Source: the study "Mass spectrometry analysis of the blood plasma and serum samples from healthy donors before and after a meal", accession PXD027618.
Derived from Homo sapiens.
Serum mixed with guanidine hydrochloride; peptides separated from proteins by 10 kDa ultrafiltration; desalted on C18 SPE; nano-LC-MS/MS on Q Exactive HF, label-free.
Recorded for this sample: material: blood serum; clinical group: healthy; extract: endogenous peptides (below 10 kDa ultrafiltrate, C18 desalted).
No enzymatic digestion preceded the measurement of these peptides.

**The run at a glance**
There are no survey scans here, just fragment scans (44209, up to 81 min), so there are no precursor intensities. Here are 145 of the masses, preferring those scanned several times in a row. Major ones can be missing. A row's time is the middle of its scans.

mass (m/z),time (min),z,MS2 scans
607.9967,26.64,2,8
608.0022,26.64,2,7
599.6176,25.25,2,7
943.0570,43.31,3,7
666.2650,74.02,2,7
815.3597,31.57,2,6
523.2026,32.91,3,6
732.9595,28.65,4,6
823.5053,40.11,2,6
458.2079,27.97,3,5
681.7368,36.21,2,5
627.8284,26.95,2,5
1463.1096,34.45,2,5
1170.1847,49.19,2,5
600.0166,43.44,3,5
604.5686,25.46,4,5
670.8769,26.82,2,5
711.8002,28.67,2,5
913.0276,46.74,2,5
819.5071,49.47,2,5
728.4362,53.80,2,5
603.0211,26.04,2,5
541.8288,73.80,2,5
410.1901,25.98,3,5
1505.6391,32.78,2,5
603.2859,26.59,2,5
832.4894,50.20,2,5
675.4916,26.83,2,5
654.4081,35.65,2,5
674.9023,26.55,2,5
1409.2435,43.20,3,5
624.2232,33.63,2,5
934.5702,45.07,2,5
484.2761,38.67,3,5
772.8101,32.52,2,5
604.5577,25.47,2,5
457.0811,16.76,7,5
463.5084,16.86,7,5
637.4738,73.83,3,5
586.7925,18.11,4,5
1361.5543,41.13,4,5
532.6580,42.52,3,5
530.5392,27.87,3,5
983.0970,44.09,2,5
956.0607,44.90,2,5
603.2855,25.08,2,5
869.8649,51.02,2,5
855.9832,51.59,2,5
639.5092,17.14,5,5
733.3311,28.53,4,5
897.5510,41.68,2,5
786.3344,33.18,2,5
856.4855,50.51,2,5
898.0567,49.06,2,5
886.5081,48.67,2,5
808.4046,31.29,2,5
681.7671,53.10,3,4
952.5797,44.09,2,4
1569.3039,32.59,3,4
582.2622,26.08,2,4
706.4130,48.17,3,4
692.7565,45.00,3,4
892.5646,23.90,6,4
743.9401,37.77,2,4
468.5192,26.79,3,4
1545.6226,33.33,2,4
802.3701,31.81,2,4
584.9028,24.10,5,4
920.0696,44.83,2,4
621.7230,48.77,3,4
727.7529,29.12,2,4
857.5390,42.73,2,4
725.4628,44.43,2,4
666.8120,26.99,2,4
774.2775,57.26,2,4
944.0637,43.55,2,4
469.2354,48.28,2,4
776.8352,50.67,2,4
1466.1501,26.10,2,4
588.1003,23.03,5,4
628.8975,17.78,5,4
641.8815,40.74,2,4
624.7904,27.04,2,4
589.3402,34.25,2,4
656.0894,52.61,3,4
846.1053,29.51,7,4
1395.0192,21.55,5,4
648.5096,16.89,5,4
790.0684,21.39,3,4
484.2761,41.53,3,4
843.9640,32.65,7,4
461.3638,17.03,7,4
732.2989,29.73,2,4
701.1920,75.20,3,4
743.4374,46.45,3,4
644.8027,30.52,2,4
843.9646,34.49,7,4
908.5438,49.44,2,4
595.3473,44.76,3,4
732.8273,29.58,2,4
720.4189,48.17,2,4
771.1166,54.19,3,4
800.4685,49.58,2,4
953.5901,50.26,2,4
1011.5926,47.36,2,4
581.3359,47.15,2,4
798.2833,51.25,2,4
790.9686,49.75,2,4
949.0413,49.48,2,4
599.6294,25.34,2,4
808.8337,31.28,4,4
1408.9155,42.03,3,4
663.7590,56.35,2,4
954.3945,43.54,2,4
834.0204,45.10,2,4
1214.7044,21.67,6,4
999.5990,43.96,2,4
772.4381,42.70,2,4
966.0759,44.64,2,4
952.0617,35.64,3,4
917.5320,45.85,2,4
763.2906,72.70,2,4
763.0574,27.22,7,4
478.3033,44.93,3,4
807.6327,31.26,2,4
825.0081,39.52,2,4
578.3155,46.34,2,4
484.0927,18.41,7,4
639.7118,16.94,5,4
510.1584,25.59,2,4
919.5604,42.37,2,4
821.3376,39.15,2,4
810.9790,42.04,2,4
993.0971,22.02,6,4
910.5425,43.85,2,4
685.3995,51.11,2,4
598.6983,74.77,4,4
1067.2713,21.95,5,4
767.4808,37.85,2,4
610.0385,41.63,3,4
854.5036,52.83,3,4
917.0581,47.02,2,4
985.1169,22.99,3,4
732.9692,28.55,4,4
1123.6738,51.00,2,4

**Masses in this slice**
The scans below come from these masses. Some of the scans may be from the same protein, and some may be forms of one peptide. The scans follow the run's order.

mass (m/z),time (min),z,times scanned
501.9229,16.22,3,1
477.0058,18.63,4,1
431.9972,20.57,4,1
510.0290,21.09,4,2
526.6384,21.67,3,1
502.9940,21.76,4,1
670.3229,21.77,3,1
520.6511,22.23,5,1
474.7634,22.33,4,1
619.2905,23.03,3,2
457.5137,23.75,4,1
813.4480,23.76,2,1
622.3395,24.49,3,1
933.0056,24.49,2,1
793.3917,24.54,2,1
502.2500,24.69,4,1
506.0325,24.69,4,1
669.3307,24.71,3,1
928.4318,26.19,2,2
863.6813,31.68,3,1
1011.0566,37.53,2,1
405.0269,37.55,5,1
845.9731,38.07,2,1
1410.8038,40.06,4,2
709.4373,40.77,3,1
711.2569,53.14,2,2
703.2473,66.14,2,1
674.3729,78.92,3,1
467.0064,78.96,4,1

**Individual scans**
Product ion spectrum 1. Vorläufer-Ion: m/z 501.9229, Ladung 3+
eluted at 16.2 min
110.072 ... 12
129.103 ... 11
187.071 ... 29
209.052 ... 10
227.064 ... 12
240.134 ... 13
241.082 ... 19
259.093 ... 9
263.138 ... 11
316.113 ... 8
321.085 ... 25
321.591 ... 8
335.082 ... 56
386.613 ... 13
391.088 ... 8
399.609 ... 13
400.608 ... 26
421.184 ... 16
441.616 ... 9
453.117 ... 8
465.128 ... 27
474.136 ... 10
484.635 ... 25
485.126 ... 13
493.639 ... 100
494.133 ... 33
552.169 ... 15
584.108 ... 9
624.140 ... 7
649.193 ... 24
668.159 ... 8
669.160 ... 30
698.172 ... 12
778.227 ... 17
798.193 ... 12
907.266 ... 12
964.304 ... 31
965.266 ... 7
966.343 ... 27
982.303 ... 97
Identified fragments: no ion series assigned
Best candidate: unidentified

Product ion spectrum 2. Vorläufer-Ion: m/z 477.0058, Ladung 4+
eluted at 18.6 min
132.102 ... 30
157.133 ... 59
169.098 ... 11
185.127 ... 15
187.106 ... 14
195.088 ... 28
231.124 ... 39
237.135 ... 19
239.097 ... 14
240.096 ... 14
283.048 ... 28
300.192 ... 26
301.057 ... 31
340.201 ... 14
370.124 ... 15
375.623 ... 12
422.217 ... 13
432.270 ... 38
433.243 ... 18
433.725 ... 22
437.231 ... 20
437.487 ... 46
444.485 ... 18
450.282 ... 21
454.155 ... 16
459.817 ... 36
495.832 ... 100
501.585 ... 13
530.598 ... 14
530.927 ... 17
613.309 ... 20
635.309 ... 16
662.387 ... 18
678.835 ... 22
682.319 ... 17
Identified fragments:
132.102,y1
157.133,a2
185.127,b2
300.192,y3
340.201,y6^2+
432.270,b4-H2O
433.725,b8^2+
450.282,b4
635.309,y11^2+
678.835,y12^2+
Best candidate: ALKHVSDDMKTHKNPAL (almost certain)

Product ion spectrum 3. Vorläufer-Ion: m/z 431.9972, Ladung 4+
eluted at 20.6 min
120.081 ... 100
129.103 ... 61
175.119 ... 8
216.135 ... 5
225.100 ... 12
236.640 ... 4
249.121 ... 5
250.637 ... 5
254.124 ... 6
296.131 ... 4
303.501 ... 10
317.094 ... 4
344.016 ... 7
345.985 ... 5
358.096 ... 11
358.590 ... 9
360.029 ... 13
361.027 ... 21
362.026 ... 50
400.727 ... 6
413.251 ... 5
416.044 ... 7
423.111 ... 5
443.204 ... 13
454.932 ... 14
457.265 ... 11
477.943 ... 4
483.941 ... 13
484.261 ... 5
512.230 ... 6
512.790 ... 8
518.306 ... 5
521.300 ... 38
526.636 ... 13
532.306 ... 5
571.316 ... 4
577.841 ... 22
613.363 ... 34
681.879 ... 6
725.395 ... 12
Identified fragments:
120.081,F immonium
175.119,y1
216.135,KS internal
225.100,SH internal
250.637,b4^2+
400.727,y6^2+
454.932,y11^3+
457.265,y7^2+
483.941,y12^3+
512.790,y8-NH3^2+
521.300,y8^2+
526.636,y13^3+
577.841,y9^2+
613.363,y10^2+
681.879,y11^2+
725.395,y12^2+
Best candidate: FKSHALQLNNRQIR (almost certain)

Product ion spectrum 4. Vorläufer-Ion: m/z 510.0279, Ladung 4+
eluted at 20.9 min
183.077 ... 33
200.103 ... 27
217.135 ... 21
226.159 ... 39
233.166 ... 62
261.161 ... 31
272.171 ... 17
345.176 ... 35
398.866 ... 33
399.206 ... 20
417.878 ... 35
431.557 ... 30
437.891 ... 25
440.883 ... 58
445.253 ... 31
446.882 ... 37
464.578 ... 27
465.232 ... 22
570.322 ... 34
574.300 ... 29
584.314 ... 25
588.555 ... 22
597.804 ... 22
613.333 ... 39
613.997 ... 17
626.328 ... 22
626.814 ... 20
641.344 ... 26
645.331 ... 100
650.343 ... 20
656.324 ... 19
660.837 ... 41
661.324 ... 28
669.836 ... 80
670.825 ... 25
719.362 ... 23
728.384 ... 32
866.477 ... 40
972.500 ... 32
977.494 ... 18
Identified fragments:
183.077,b2-NH3
200.103,b2
345.176,y3
570.322,y5
584.314,y17^3+
613.333,y18^3+
728.384,y7
972.500,y9
Best candidate: AQSGPVRSGPKPFSAPKPQT (highly likely)

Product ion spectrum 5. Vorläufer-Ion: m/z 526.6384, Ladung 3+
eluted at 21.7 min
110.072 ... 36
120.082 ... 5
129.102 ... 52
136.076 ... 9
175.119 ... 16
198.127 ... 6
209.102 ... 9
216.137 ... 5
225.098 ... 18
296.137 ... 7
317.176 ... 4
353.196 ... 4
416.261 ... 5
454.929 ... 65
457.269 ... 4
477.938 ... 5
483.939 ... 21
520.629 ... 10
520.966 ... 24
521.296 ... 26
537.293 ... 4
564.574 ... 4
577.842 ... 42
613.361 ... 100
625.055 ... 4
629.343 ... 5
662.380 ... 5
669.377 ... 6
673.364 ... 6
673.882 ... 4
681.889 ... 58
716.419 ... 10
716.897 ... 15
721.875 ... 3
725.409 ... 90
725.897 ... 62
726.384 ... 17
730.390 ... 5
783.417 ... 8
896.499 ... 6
Relative to scan 3, the neutral mass is about 147.07 Da lighter. The peaks in common include scan 3's y7^2+, y8^2+, y9^2+, y10^2+, y11^2+, y11^3+, y12^2+ and y12^3+.
Identified fragments:
110.072,H immonium
175.119,y1
198.127,b2-H2O
209.102,HA internal
216.137,b2
225.098,SH internal
296.137,SHA internal
353.196,b3
416.261,y3
454.929,y11^3+
457.269,y7^2+
483.939,y12^3+
520.629,p-H2O^3+
520.966,p-NH3^3+
521.296,y8^2+
577.842,y9^2+
613.361,y10^2+
669.377,y5-NH3
673.364,y11-NH3^2+
681.889,y11^2+
716.897,y12-NH3^2+
725.409,y12^2+
783.417,y6-NH3
896.499,y7-NH3
Best candidate: KSHALQLNNRQIR (almost certain)

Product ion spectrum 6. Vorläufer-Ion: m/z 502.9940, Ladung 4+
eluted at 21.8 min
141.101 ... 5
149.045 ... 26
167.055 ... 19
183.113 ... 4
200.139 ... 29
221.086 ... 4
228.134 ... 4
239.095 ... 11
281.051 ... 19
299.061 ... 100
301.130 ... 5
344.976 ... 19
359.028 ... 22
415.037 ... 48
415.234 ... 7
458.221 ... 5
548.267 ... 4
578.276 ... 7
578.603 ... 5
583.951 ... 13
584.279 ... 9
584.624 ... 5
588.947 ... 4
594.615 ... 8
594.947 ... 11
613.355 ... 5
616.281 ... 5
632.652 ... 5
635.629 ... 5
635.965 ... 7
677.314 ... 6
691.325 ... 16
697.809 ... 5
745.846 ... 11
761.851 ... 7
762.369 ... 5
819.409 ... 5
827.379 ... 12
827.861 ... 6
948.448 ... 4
Identified fragments:
200.139,a2
228.134,b2
548.267,y10^2+
583.951,b14^3+
594.615,y15^3+
594.947,y15^3+ 13C
677.314,y12^2+
691.325,y7
745.846,y13^2+
819.409,y8
827.379,y14^2+
948.448,y9
Best candidate: NIKYHEEFEKSRMGPSG (almost certain)

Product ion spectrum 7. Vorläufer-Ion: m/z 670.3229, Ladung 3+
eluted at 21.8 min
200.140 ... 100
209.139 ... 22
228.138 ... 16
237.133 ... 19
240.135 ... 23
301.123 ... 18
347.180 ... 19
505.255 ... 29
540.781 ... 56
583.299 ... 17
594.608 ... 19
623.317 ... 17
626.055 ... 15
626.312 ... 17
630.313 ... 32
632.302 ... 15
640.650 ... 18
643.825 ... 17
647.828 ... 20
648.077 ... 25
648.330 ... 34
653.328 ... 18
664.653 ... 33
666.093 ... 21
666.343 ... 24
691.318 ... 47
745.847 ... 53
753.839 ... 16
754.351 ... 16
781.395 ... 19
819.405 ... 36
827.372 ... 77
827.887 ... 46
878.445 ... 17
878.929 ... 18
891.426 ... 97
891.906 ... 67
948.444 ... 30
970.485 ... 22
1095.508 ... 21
The same neutral mass as scan 6, at another charge and at about the same time. Recurring here: that scan's b2, y7, y8, y9, y13^2+ and y14^2+.
Identified fragments:
200.140,a2
228.138,b2
664.653,p-NH3^3+
691.318,y7
745.847,y13^2+
781.395,b12^2+
819.405,y8
827.372,y14^2+
891.426,y15^2+
948.444,y9
1095.508,y10
Best candidate: NIKYHEEFEKSRMGPSG (almost certain)

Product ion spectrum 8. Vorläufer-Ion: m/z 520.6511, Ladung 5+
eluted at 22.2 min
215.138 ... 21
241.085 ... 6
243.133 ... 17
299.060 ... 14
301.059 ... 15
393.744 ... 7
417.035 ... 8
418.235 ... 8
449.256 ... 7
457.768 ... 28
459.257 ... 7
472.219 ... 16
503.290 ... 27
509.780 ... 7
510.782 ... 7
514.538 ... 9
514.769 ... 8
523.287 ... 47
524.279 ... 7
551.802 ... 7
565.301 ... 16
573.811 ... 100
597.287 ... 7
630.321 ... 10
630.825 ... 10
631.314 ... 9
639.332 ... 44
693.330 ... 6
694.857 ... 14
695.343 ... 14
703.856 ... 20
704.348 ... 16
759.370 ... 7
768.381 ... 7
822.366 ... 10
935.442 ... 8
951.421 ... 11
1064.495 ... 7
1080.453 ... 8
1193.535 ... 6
Identified fragments:
215.138,a2
243.133,b2
393.744,y6^2+
449.256,y7-NH3^2+
457.768,y7^2+
514.769,y8-NH3^2+
523.287,y8^2+
565.301,y9-NH3^2+
573.811,y9^2+
630.321,y10-H2O^2+
630.825,y10-NH3^2+
639.332,y10^2+
694.857,y11-H2O^2+
695.343,y11-NH3^2+
703.856,y11^2+
759.370,y12-H2O^2+
768.381,y12^2+
935.442,b8
1064.495,b9
1193.535,b10
Best candidate: IETKGQYDEEEMTMQQAKRRQ (highly likely)

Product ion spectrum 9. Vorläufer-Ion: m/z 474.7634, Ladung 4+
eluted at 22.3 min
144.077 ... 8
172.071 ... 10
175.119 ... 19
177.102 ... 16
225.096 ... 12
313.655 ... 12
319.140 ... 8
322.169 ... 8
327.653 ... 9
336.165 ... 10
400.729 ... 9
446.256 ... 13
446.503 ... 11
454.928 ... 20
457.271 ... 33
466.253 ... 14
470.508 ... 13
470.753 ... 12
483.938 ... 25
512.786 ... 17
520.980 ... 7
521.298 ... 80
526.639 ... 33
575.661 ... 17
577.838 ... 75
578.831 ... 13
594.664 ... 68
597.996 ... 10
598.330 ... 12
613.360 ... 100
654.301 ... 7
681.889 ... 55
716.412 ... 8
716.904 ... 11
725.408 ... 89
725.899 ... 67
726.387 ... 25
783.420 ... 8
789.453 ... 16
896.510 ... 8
Relative to scan 3, the neutral mass is about 171.06 Da heavier. The peaks in common include that scan's y8^2+, y9^2+, y10^2+, y11^2+, y11^3+, y12^2+, y12^3+ and y13^3+. Shifted by that mass, divided by the ion's charge: scan 3's b4^2+ to 336.165 (b6^2+ here).
Identified fragments:
144.077,a2
172.071,b2
175.119,y1
225.096,SH internal
319.140,b3
327.653,b6-NH3^2+
336.165,b6^2+
400.729,y6^2+
454.928,y11^3+
457.271,y7^2+
470.508,p-NH3^4+
483.938,y12^3+
512.786,y8-NH3^2+
521.298,y8^2+
526.639,y13^3+
575.661,y14^3+
577.838,y9^2+
594.664,y15^3+
613.360,y10^2+
654.301,b6-NH3
681.889,y11^2+
725.408,y12^2+
783.420,y6-NH3
789.453,y13^2+
896.510,y7-NH3
Best candidate: NGFKSHALQLNNRQIR (almost certain)

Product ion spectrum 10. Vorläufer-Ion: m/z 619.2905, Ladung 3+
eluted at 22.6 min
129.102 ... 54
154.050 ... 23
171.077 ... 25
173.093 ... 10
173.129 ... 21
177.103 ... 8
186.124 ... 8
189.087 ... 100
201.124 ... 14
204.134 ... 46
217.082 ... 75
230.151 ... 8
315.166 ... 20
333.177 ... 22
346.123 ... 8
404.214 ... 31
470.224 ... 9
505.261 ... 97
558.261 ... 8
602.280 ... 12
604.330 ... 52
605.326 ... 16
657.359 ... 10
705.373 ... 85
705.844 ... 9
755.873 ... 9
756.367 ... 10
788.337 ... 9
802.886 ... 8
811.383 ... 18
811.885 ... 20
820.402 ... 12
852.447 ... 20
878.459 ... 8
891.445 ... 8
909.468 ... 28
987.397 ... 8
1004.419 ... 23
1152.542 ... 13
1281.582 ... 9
Identified fragments:
129.102,y1-H2O
173.093,TA internal
173.129,TV-CO internal
186.124,y2-H2O
189.087,a2
201.124,TV internal
204.134,y2
217.082,b2
230.151,TK internal
315.166,y3-H2O
333.177,y3
346.123,b3
404.214,y4
505.261,y5
604.330,y6
705.373,y7
755.873,y14^2+
811.383,y15-H2O^2+
811.885,y15-NH3^2+
820.402,y15^2+
852.447,y8
909.468,y9
987.397,b9-NH3
1004.419,b9
1152.542,y11
Best candidate: SEETKENEGFTVTAEGK (almost certain)

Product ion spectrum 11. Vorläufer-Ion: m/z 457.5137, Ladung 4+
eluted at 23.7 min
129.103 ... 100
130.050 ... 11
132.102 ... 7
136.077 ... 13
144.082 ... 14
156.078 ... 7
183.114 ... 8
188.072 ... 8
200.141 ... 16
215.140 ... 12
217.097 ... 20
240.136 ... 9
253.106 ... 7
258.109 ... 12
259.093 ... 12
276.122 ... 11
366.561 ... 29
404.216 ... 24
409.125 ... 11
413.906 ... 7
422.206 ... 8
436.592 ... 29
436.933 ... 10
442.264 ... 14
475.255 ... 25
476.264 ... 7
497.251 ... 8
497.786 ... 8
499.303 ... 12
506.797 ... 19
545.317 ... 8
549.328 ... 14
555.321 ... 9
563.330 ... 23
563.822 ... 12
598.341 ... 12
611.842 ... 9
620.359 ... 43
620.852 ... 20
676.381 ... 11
Identified fragments:
130.050,y1-H2O
215.140,a2
258.109,y2-H2O
259.093,y2-NH3
276.122,y2
404.216,y3
413.906,b10^3+
442.264,b7^2+
475.255,y4
497.786,b8-H2O^2+
506.797,b8^2+
563.330,b9^2+
611.842,b10-NH3^2+
620.359,b10^2+
Best candidate: LEKKLRDEINLAKQE (almost certain)

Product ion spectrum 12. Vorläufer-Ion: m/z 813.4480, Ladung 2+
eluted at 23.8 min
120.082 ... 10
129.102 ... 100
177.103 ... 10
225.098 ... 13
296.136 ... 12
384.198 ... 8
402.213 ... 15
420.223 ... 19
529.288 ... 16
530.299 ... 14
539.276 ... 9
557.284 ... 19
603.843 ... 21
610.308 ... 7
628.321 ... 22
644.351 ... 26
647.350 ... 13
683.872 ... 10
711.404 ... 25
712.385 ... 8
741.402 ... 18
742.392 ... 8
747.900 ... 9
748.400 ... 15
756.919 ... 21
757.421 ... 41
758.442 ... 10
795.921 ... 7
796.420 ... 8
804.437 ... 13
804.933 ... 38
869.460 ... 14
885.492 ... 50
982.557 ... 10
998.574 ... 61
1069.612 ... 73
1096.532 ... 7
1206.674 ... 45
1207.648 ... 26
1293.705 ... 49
Identified fragments:
120.082,F immonium
177.103,a2
225.098,SH internal
296.136,SHA internal
402.213,b4-H2O
420.223,b4
529.288,a5
530.299,y4
539.276,b5-H2O
557.284,b5
603.843,y10^2+
610.308,b6-H2O
628.321,b6
644.351,y5
647.350,y11^2+
683.872,b12^2+
711.404,y12^2+
741.402,b7
747.900,b13^2+
748.400,b13^2+ 13C
757.421,y6
804.437,p-H2O^2+
804.933,p-NH3^2+
869.460,b8
885.492,y7
982.557,b9
998.574,y8
1069.612,y9
1206.674,y10
1293.705,y11
Best candidate: GFKSHALQLNNRQI (almost certain)

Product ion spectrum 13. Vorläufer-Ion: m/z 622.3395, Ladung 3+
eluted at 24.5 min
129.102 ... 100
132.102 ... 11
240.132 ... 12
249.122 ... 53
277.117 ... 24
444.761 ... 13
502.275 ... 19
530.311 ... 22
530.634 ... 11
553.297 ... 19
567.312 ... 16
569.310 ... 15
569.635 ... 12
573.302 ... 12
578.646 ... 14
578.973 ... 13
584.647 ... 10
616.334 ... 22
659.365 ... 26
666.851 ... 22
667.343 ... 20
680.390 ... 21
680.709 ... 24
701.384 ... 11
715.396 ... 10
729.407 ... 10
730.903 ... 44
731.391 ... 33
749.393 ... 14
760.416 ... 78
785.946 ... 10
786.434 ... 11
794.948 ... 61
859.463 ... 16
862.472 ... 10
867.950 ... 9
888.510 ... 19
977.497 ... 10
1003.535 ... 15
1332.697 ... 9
Identified fragments:
132.102,y1
249.122,a2
277.117,b2
444.761,y7^2+
502.275,y8^2+
553.297,b9^2+
616.334,p-H2O^3+
659.365,y5
666.851,y11^2+
730.903,y12^2+
760.416,y6
785.946,y13-H2O^2+
786.434,y13-NH3^2+
794.948,y13^2+
859.463,y14^2+
862.472,b7
888.510,y7
977.497,b8
1003.535,y8
1332.697,y11
Best candidate: FEKKSLEDKTERELL (almost certain)

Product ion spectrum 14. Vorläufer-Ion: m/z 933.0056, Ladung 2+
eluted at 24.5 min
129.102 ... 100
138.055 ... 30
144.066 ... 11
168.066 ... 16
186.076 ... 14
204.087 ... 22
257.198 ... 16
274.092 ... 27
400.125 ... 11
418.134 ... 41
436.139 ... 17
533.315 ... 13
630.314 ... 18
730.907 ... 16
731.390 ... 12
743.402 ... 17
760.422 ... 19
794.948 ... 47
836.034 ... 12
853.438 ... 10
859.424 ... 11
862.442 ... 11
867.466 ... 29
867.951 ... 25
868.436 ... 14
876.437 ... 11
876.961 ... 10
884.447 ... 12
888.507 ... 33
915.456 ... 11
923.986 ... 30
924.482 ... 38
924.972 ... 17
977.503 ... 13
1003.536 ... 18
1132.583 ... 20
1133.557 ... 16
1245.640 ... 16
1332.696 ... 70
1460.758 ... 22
Same neutral mass as scan 13, at another charge and at about the same time. The peaks in common include scan 13's b8, y6, y7, y8, y11, y12^2+ and y13^2+.
Identified fragments:
257.198,KK internal
533.315,b4
730.907,y12^2+
743.402,y6-NH3
760.422,y6
794.948,y13^2+
867.466,b14^2+
888.507,y7
923.986,p-H2O^2+
924.482,p-NH3^2+
977.503,b8
1003.536,y8
1132.583,y9
1332.696,y11
Best candidate: FEKKSLEDKTERELL (almost certain)

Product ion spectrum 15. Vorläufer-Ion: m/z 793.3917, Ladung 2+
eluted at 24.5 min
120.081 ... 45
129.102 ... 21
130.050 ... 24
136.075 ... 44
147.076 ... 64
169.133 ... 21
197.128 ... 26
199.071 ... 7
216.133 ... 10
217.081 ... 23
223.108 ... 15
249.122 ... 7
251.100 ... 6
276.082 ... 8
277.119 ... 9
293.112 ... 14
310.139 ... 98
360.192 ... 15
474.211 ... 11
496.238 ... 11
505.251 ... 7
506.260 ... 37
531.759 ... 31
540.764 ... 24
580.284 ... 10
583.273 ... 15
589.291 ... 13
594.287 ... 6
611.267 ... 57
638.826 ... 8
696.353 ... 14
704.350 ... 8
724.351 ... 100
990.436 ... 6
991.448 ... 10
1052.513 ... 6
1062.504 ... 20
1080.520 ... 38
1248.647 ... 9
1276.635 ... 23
Identified fragments:
130.050,y1-NH3
136.075,Y immonium
147.076,y1
169.133,PV-CO internal
197.128,PV internal
293.112,y2-NH3
310.139,y2
360.192,PVY internal
474.211,b4
496.238,b9-H2O^2+
506.260,y4
531.759,b10-H2O^2+
540.764,b10^2+
580.284,b11-H2O^2+
583.273,a5
589.291,b11^2+
611.267,b5
638.826,b12^2+
696.353,a6
724.351,b6
1062.504,b10-H2O
1080.520,b10
1248.647,a12
1276.635,b12
Best candidate: [Gln->pyro-Glu]-QQPHHIPTSAPVYQ (almost certain)

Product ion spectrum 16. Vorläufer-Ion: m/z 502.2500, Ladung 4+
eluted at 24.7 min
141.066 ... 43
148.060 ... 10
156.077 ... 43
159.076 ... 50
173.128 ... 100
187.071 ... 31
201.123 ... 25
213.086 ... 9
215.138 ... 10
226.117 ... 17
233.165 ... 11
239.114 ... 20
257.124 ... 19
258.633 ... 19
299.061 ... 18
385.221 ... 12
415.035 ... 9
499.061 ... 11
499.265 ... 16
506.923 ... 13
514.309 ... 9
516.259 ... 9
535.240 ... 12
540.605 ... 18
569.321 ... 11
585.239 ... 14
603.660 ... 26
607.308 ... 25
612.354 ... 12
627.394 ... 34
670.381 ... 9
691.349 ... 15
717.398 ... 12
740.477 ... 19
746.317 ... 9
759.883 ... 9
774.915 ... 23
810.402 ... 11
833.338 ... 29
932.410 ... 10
Identified fragments:
156.077,y1
159.076,a2
173.128,SI-CO internal
187.071,b2
201.123,SI internal
215.138,IT internal
239.114,y2-H2O
257.124,y2
258.633,y4^2+
385.221,y3
506.923,y13^3+
516.259,y4
535.240,y9^2+
540.605,y14^3+
607.308,y16^3+
691.349,y12^2+
746.317,y6
759.883,y13^2+
810.402,y14^2+
833.338,y7
932.410,y8
Best candidate: GESITHALKHVSDDMKTH (almost certain)

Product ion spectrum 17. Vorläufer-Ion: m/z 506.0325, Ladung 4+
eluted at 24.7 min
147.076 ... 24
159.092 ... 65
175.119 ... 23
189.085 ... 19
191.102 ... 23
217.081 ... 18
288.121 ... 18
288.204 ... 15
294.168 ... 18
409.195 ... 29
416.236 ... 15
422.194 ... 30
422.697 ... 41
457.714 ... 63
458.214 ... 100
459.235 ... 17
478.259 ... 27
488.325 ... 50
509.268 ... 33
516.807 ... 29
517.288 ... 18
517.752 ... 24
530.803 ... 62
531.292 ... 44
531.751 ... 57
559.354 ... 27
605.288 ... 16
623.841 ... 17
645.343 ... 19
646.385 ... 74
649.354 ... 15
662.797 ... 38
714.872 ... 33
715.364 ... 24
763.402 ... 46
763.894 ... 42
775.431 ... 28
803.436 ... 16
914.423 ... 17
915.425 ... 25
Identified fragments:
147.076,a2
159.092,W immonium
175.119,y1
288.121,ESA internal
288.204,y2
416.236,b10^3+
488.325,y4
517.288,b5
530.803,b9^2+
559.354,y5
623.841,b10^2+
646.385,y6
775.431,y7
803.436,y13^2+
Best candidate: SSKITHRIHWESASLLR (almost certain)

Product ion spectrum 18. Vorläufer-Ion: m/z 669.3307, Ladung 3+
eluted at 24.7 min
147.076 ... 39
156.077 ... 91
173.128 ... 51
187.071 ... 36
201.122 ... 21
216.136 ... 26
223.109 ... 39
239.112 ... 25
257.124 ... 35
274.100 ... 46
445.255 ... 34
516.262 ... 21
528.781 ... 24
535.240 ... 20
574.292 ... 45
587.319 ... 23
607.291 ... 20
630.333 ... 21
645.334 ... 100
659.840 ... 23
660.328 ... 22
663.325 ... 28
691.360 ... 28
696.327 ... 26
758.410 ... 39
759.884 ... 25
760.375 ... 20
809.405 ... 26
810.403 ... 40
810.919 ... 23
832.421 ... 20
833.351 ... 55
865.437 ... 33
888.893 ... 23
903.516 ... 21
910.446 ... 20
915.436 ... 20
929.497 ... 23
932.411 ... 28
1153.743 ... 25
The same neutral mass as scan 16, at another charge and at about the same time. The peaks in common include scan 16's y2, y4, y7, y8, y9^2+, y12^2+, y13^2+ and y14^2+.
Identified fragments:
156.077,y1
173.128,SI-CO internal
187.071,b2
201.122,SI internal
239.112,y2-H2O
257.124,y2
274.100,b3
516.262,y4
528.781,b10-H2O^2+
535.240,y9^2+
587.319,b11^2+
607.291,b6-H2O
663.325,p-H2O^3+
691.360,y12^2+
696.327,b7
759.884,y13^2+
809.405,b8
810.403,y14^2+
833.351,y7
910.446,y16^2+
932.411,y8
Best candidate: GESITHALKHVSDDMKTH (almost certain)

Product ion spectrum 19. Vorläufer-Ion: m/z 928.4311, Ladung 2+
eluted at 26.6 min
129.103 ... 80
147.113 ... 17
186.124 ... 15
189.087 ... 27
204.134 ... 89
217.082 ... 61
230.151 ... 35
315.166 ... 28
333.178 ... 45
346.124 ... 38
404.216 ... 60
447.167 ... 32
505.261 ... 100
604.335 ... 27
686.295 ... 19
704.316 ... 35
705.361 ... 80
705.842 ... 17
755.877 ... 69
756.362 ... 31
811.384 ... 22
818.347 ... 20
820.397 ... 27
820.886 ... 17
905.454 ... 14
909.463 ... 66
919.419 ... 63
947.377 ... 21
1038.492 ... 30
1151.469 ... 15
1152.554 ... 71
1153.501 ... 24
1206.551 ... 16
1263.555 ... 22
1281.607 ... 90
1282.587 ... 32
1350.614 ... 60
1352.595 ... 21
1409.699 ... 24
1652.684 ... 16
Same neutral mass as scan 10, at another charge, but 4 min later. The peaks in common include that scan's y3, y4, y5, y6, y9, y11, y14^2+ and y15^2+.
Identified fragments:
129.103,y1-H2O
147.113,y1
186.124,y2-H2O
189.087,a2
204.134,y2
217.082,b2
230.151,TK internal
315.166,y3-H2O
333.178,y3
346.124,b3
404.216,y4
447.167,b4
505.261,y5
604.335,y6
686.295,b6-H2O
704.316,b6
705.361,y13^2+
755.877,y14^2+
811.384,y15-H2O^2+
818.347,b7
820.397,y15^2+
909.463,y9
919.419,p-H2O^2+
947.377,b8
1038.492,y10
1151.469,b10
1152.554,y11
1281.607,y12
1409.699,y13
Best candidate: SEETKENEGFTVTAEGK (almost certain)

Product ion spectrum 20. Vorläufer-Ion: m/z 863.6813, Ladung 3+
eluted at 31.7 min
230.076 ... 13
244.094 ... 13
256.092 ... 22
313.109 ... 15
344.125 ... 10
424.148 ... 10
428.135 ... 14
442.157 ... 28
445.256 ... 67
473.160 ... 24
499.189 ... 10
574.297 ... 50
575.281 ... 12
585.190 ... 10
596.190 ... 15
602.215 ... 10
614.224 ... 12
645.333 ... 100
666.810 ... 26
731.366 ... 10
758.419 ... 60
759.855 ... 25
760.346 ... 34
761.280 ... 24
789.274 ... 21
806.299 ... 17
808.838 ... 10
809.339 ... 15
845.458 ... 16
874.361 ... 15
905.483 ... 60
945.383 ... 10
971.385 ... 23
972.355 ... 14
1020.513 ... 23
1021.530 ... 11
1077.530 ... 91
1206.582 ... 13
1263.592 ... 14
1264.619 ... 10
Identified fragments: no ion series assigned
Best candidate: unidentified

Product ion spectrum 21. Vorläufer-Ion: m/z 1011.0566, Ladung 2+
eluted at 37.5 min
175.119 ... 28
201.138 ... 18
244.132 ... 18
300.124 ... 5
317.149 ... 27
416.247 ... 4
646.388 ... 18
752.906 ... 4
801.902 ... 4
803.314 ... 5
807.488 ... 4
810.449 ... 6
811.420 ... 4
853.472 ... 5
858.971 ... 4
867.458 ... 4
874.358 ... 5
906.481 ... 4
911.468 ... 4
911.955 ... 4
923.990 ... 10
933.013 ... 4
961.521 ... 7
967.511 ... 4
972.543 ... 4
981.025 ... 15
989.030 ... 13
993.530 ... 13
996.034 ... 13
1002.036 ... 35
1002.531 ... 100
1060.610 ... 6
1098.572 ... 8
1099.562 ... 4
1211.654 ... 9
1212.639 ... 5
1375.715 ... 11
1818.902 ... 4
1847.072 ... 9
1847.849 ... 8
Identified fragments:
175.119,y1
416.247,b4
646.388,y6
752.906,y12^2+
801.902,b14-H2O^2+
810.449,b7
867.458,b15^2+
923.990,b16^2+
961.521,y8
1002.036,p-H2O^2+
1002.531,p-NH3^2+
1060.610,b9
1098.572,y9
1211.654,y10
1375.715,b11
1847.072,y15
Best candidate: SSKITHRIHWESASLLR (almost certain)

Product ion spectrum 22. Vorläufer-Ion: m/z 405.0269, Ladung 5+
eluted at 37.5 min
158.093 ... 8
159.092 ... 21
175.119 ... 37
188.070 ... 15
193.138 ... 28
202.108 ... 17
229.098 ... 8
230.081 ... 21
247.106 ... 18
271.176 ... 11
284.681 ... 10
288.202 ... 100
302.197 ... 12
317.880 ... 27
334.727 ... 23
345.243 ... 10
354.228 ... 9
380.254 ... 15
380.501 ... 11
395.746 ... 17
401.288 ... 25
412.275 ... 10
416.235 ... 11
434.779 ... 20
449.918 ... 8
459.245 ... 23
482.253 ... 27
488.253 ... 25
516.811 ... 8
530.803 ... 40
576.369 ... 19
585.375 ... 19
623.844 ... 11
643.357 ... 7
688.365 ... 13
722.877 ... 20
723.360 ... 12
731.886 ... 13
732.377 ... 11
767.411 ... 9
The same neutral mass as scan 17, in a different charge state, but 13 min later. Recurring here: scan 17's b9^2+, b10^2+, b10^3+, y1 and y2.
Identified fragments:
158.093,y1-NH3
159.092,W immonium
175.119,y1
271.176,y2-NH3
288.202,y2
401.288,y3
416.235,b10^3+
459.245,b11^3+
488.253,b12^3+
530.803,b9^2+
623.844,b10^2+
688.365,b11^2+
722.877,b12-H2O^2+
723.360,b12-NH3^2+
731.886,b12^2+
767.411,b13^2+
Best candidate: SSKITHRIHWESASLLR (almost certain)

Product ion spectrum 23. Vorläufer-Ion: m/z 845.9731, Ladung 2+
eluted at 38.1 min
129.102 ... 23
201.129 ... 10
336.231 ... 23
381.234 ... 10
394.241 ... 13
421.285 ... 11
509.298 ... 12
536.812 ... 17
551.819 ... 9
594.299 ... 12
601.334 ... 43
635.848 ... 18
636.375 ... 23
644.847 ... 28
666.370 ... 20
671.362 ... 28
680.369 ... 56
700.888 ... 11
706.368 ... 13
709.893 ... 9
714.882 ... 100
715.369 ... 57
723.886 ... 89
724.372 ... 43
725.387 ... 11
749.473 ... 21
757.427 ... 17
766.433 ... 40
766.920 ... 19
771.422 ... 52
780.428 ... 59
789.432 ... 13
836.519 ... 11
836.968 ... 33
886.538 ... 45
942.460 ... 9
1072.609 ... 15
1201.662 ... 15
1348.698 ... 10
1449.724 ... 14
Identified fragments:
536.812,b8^2+
601.334,b9^2+
635.848,b10-H2O^2+
644.847,b10^2+
671.362,b11-H2O^2+
680.369,b11^2+
714.882,b12-H2O^2+
715.369,b12-NH3^2+
723.886,b12^2+
725.387,y12^2+
749.473,b6
771.422,b13-H2O^2+
780.428,b13^2+
836.968,p-H2O^2+
886.538,b7
942.460,y8
1072.609,b8
1201.662,b9
1348.698,y11
Best candidate: KITHRIHWESASLL (almost certain)

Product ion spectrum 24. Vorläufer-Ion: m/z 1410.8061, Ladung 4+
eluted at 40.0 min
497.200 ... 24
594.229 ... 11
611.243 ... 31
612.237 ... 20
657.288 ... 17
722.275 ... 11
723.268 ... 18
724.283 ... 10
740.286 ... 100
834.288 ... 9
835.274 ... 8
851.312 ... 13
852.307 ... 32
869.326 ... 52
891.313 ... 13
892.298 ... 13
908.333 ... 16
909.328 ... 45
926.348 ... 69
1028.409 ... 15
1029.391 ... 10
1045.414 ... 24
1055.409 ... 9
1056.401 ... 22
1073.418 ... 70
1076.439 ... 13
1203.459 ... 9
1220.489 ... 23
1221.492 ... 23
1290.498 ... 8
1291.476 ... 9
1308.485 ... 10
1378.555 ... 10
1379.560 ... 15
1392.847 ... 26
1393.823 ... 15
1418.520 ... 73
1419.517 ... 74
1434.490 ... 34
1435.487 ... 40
Identified fragments: no ion series assigned
Best candidate: unassigned

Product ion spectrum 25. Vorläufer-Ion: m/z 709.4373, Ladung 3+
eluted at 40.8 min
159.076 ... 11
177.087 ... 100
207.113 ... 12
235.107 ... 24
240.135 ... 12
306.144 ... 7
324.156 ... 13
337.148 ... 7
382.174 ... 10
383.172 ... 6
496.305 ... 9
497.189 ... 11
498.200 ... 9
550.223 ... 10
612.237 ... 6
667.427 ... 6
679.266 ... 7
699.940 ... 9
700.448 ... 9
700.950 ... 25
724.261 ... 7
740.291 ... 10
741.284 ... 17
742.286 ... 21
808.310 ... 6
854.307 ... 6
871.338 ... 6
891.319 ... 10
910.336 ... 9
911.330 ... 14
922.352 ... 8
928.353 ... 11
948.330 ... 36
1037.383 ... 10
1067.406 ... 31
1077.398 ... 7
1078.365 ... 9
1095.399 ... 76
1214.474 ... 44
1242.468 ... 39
Identified fragments: no ion series assigned
Best candidate: unidentified

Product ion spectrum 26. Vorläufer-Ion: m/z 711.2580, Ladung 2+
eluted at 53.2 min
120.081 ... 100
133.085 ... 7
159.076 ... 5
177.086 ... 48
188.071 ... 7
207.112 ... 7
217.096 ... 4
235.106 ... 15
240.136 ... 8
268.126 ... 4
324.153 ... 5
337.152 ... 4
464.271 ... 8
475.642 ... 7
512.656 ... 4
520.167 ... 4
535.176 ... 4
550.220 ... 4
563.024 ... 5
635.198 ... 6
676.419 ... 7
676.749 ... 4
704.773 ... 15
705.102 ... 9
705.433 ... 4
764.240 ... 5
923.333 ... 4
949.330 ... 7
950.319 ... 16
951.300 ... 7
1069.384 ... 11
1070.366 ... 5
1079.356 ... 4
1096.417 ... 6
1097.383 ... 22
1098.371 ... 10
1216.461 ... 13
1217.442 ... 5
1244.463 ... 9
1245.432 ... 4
Identified fragments: no ion series assigned
Best candidate: no peptide assigned

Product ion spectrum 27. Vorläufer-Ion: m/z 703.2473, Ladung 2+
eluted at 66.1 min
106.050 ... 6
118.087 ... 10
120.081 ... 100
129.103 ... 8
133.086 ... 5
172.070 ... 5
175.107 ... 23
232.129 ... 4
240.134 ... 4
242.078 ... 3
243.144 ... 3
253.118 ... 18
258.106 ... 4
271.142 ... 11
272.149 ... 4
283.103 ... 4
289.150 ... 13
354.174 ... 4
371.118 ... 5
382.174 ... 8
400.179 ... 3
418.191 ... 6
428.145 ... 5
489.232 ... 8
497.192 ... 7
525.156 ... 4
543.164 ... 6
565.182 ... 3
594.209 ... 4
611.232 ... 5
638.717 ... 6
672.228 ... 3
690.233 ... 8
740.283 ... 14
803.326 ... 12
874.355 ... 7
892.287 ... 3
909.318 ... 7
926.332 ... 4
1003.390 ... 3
Identified fragments: no ion series assigned
Best candidate: no confident match

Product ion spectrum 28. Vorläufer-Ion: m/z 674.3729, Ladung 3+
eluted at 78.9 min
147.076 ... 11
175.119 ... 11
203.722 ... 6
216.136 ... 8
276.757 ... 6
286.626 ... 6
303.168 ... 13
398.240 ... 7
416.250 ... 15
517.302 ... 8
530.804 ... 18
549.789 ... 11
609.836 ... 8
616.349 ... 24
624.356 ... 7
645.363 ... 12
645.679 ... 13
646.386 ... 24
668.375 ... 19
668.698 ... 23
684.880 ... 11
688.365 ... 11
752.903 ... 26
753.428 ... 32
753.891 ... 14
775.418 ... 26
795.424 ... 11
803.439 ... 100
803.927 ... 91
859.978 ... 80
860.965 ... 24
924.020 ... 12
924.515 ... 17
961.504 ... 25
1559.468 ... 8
The same neutral mass as scan 22, at another charge, but 41 min later. Shared peaks include scan 22's b9^2+, b11^2+ and y1.
Identified fragments:
147.076,a2
175.119,y1
216.136,SK internal
303.168,b3
398.240,b4-H2O
416.250,b4
517.302,b5
530.804,b9^2+
549.789,y9^2+
616.349,y15^3+
645.363,y16^3+
646.386,y6
668.375,p-H2O^3+
668.698,p-NH3^3+
688.365,b11^2+
752.903,y12^2+
775.418,y7
803.439,y13^2+
859.978,y14^2+
924.020,y15^2+
924.515,y15^2+ 13C
961.504,y8
Best candidate: SSKITHRIHWESASLLR (almost certain)

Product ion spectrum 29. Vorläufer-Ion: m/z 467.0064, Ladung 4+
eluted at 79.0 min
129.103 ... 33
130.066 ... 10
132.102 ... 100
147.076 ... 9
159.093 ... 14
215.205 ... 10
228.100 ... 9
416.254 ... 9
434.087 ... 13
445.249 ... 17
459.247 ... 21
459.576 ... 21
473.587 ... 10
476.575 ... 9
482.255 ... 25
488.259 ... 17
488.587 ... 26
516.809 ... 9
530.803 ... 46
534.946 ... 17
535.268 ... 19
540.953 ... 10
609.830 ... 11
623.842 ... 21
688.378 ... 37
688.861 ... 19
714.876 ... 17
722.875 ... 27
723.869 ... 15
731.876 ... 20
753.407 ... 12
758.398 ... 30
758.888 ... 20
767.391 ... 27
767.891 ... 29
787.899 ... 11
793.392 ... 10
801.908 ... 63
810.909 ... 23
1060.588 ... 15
Against scan 28, this peptide measures about 156.10 Da lighter. Recurring here: that scan's b4, b9^2+ and b11^2+.
Identified fragments:
132.102,y1
147.076,a2
159.093,W immonium
416.254,b4
445.249,y15^4+
459.247,b11^3+
488.259,b12^3+
530.803,b9^2+
540.953,b14^3+
623.842,b10^2+
688.378,b11^2+
722.875,b12-H2O^2+
731.876,b12^2+
758.398,b13-H2O^2+
758.888,b13-NH3^2+
767.391,b13^2+
767.891,b13^2+ 13C
801.908,b14-H2O^2+
810.909,b14^2+
1060.588,b9
Best candidate: SSKITHRIHWESASLL (almost certain)

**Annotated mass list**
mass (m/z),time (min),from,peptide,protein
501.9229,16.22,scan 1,unassigned,-
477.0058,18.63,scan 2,ALKHVSDDMKTHKNPAL,CAP1
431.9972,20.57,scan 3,FKSHALQLNNRQIR,C4A (or a close relative)
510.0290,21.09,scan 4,AQSGPVRSGPKPFSAPKPQT,CAP1
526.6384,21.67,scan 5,KSHALQLNNRQIR,C4A (or a close relative)
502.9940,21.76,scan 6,NIKYHEEFEKSRMGPSG,LASP1
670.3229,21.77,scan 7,NIKYHEEFEKSRMGPSG,LASP1
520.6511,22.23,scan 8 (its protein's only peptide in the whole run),IETKGQYDEEEMTMQQAKRRQ,DSG3 (rests on one peptide)
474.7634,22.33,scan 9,NGFKSHALQLNNRQIR,C4A (or a close relative)
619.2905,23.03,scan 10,SEETKENEGFTVTAEGK,C3
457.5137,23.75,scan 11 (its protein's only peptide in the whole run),LEKKLRDEINLAKQE,STIM1 (rests on one peptide)
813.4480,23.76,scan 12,GFKSHALQLNNRQI,C4A (or a close relative)
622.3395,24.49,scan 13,FEKKSLEDKTERELL,F2
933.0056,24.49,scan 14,FEKKSLEDKTERELL,F2
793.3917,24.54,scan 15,[Gln->pyro-Glu]-QQPHHIPTSAPVYQ,LASP1
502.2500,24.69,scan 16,GESITHALKHVSDDMKTH,CAP1
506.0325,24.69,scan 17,SSKITHRIHWESASLLR,C3
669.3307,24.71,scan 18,GESITHALKHVSDDMKTH,CAP1
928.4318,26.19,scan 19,SEETKENEGFTVTAEGK,C3
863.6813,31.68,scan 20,unassigned,-
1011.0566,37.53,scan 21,SSKITHRIHWESASLLR,C3
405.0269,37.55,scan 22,SSKITHRIHWESASLLR,C3
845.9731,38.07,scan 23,KITHRIHWESASLL,C3
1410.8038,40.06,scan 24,unassigned,-
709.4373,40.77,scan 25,unassigned,-
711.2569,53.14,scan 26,unassigned,-
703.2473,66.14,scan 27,unassigned,-
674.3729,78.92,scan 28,SSKITHRIHWESASLLR,C3
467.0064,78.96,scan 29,SSKITHRIHWESASLL,C3

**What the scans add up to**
- Scans 2, 4, 16 and 18: 3 peptides of Adenylyl cyclase-associated protein 1 (CAP1, Q01518). These scans cover residues 264-286 and 288-307 of its 475 residues.
- Scans 3, 5, 9 and 12: 4 peptides of Complement C4-A (C4A, P0C0L4). These scans cover residues 1337-1352 of its 1744 residues. Each could also come from a close relative.
- Scans 6, 7 and 15: 2 peptides of LIM and SH3 domain protein 1 (LASP1, Q14847). These scans cover residues 119-135 and 159-172 of its 261 residues.
- Scans 10, 17, 19, 21, 22, 23, 28 and 29: 4 peptides of Complement C3 (C3, P01024). These scans cover residues 1304-1337 of its 1663 residues.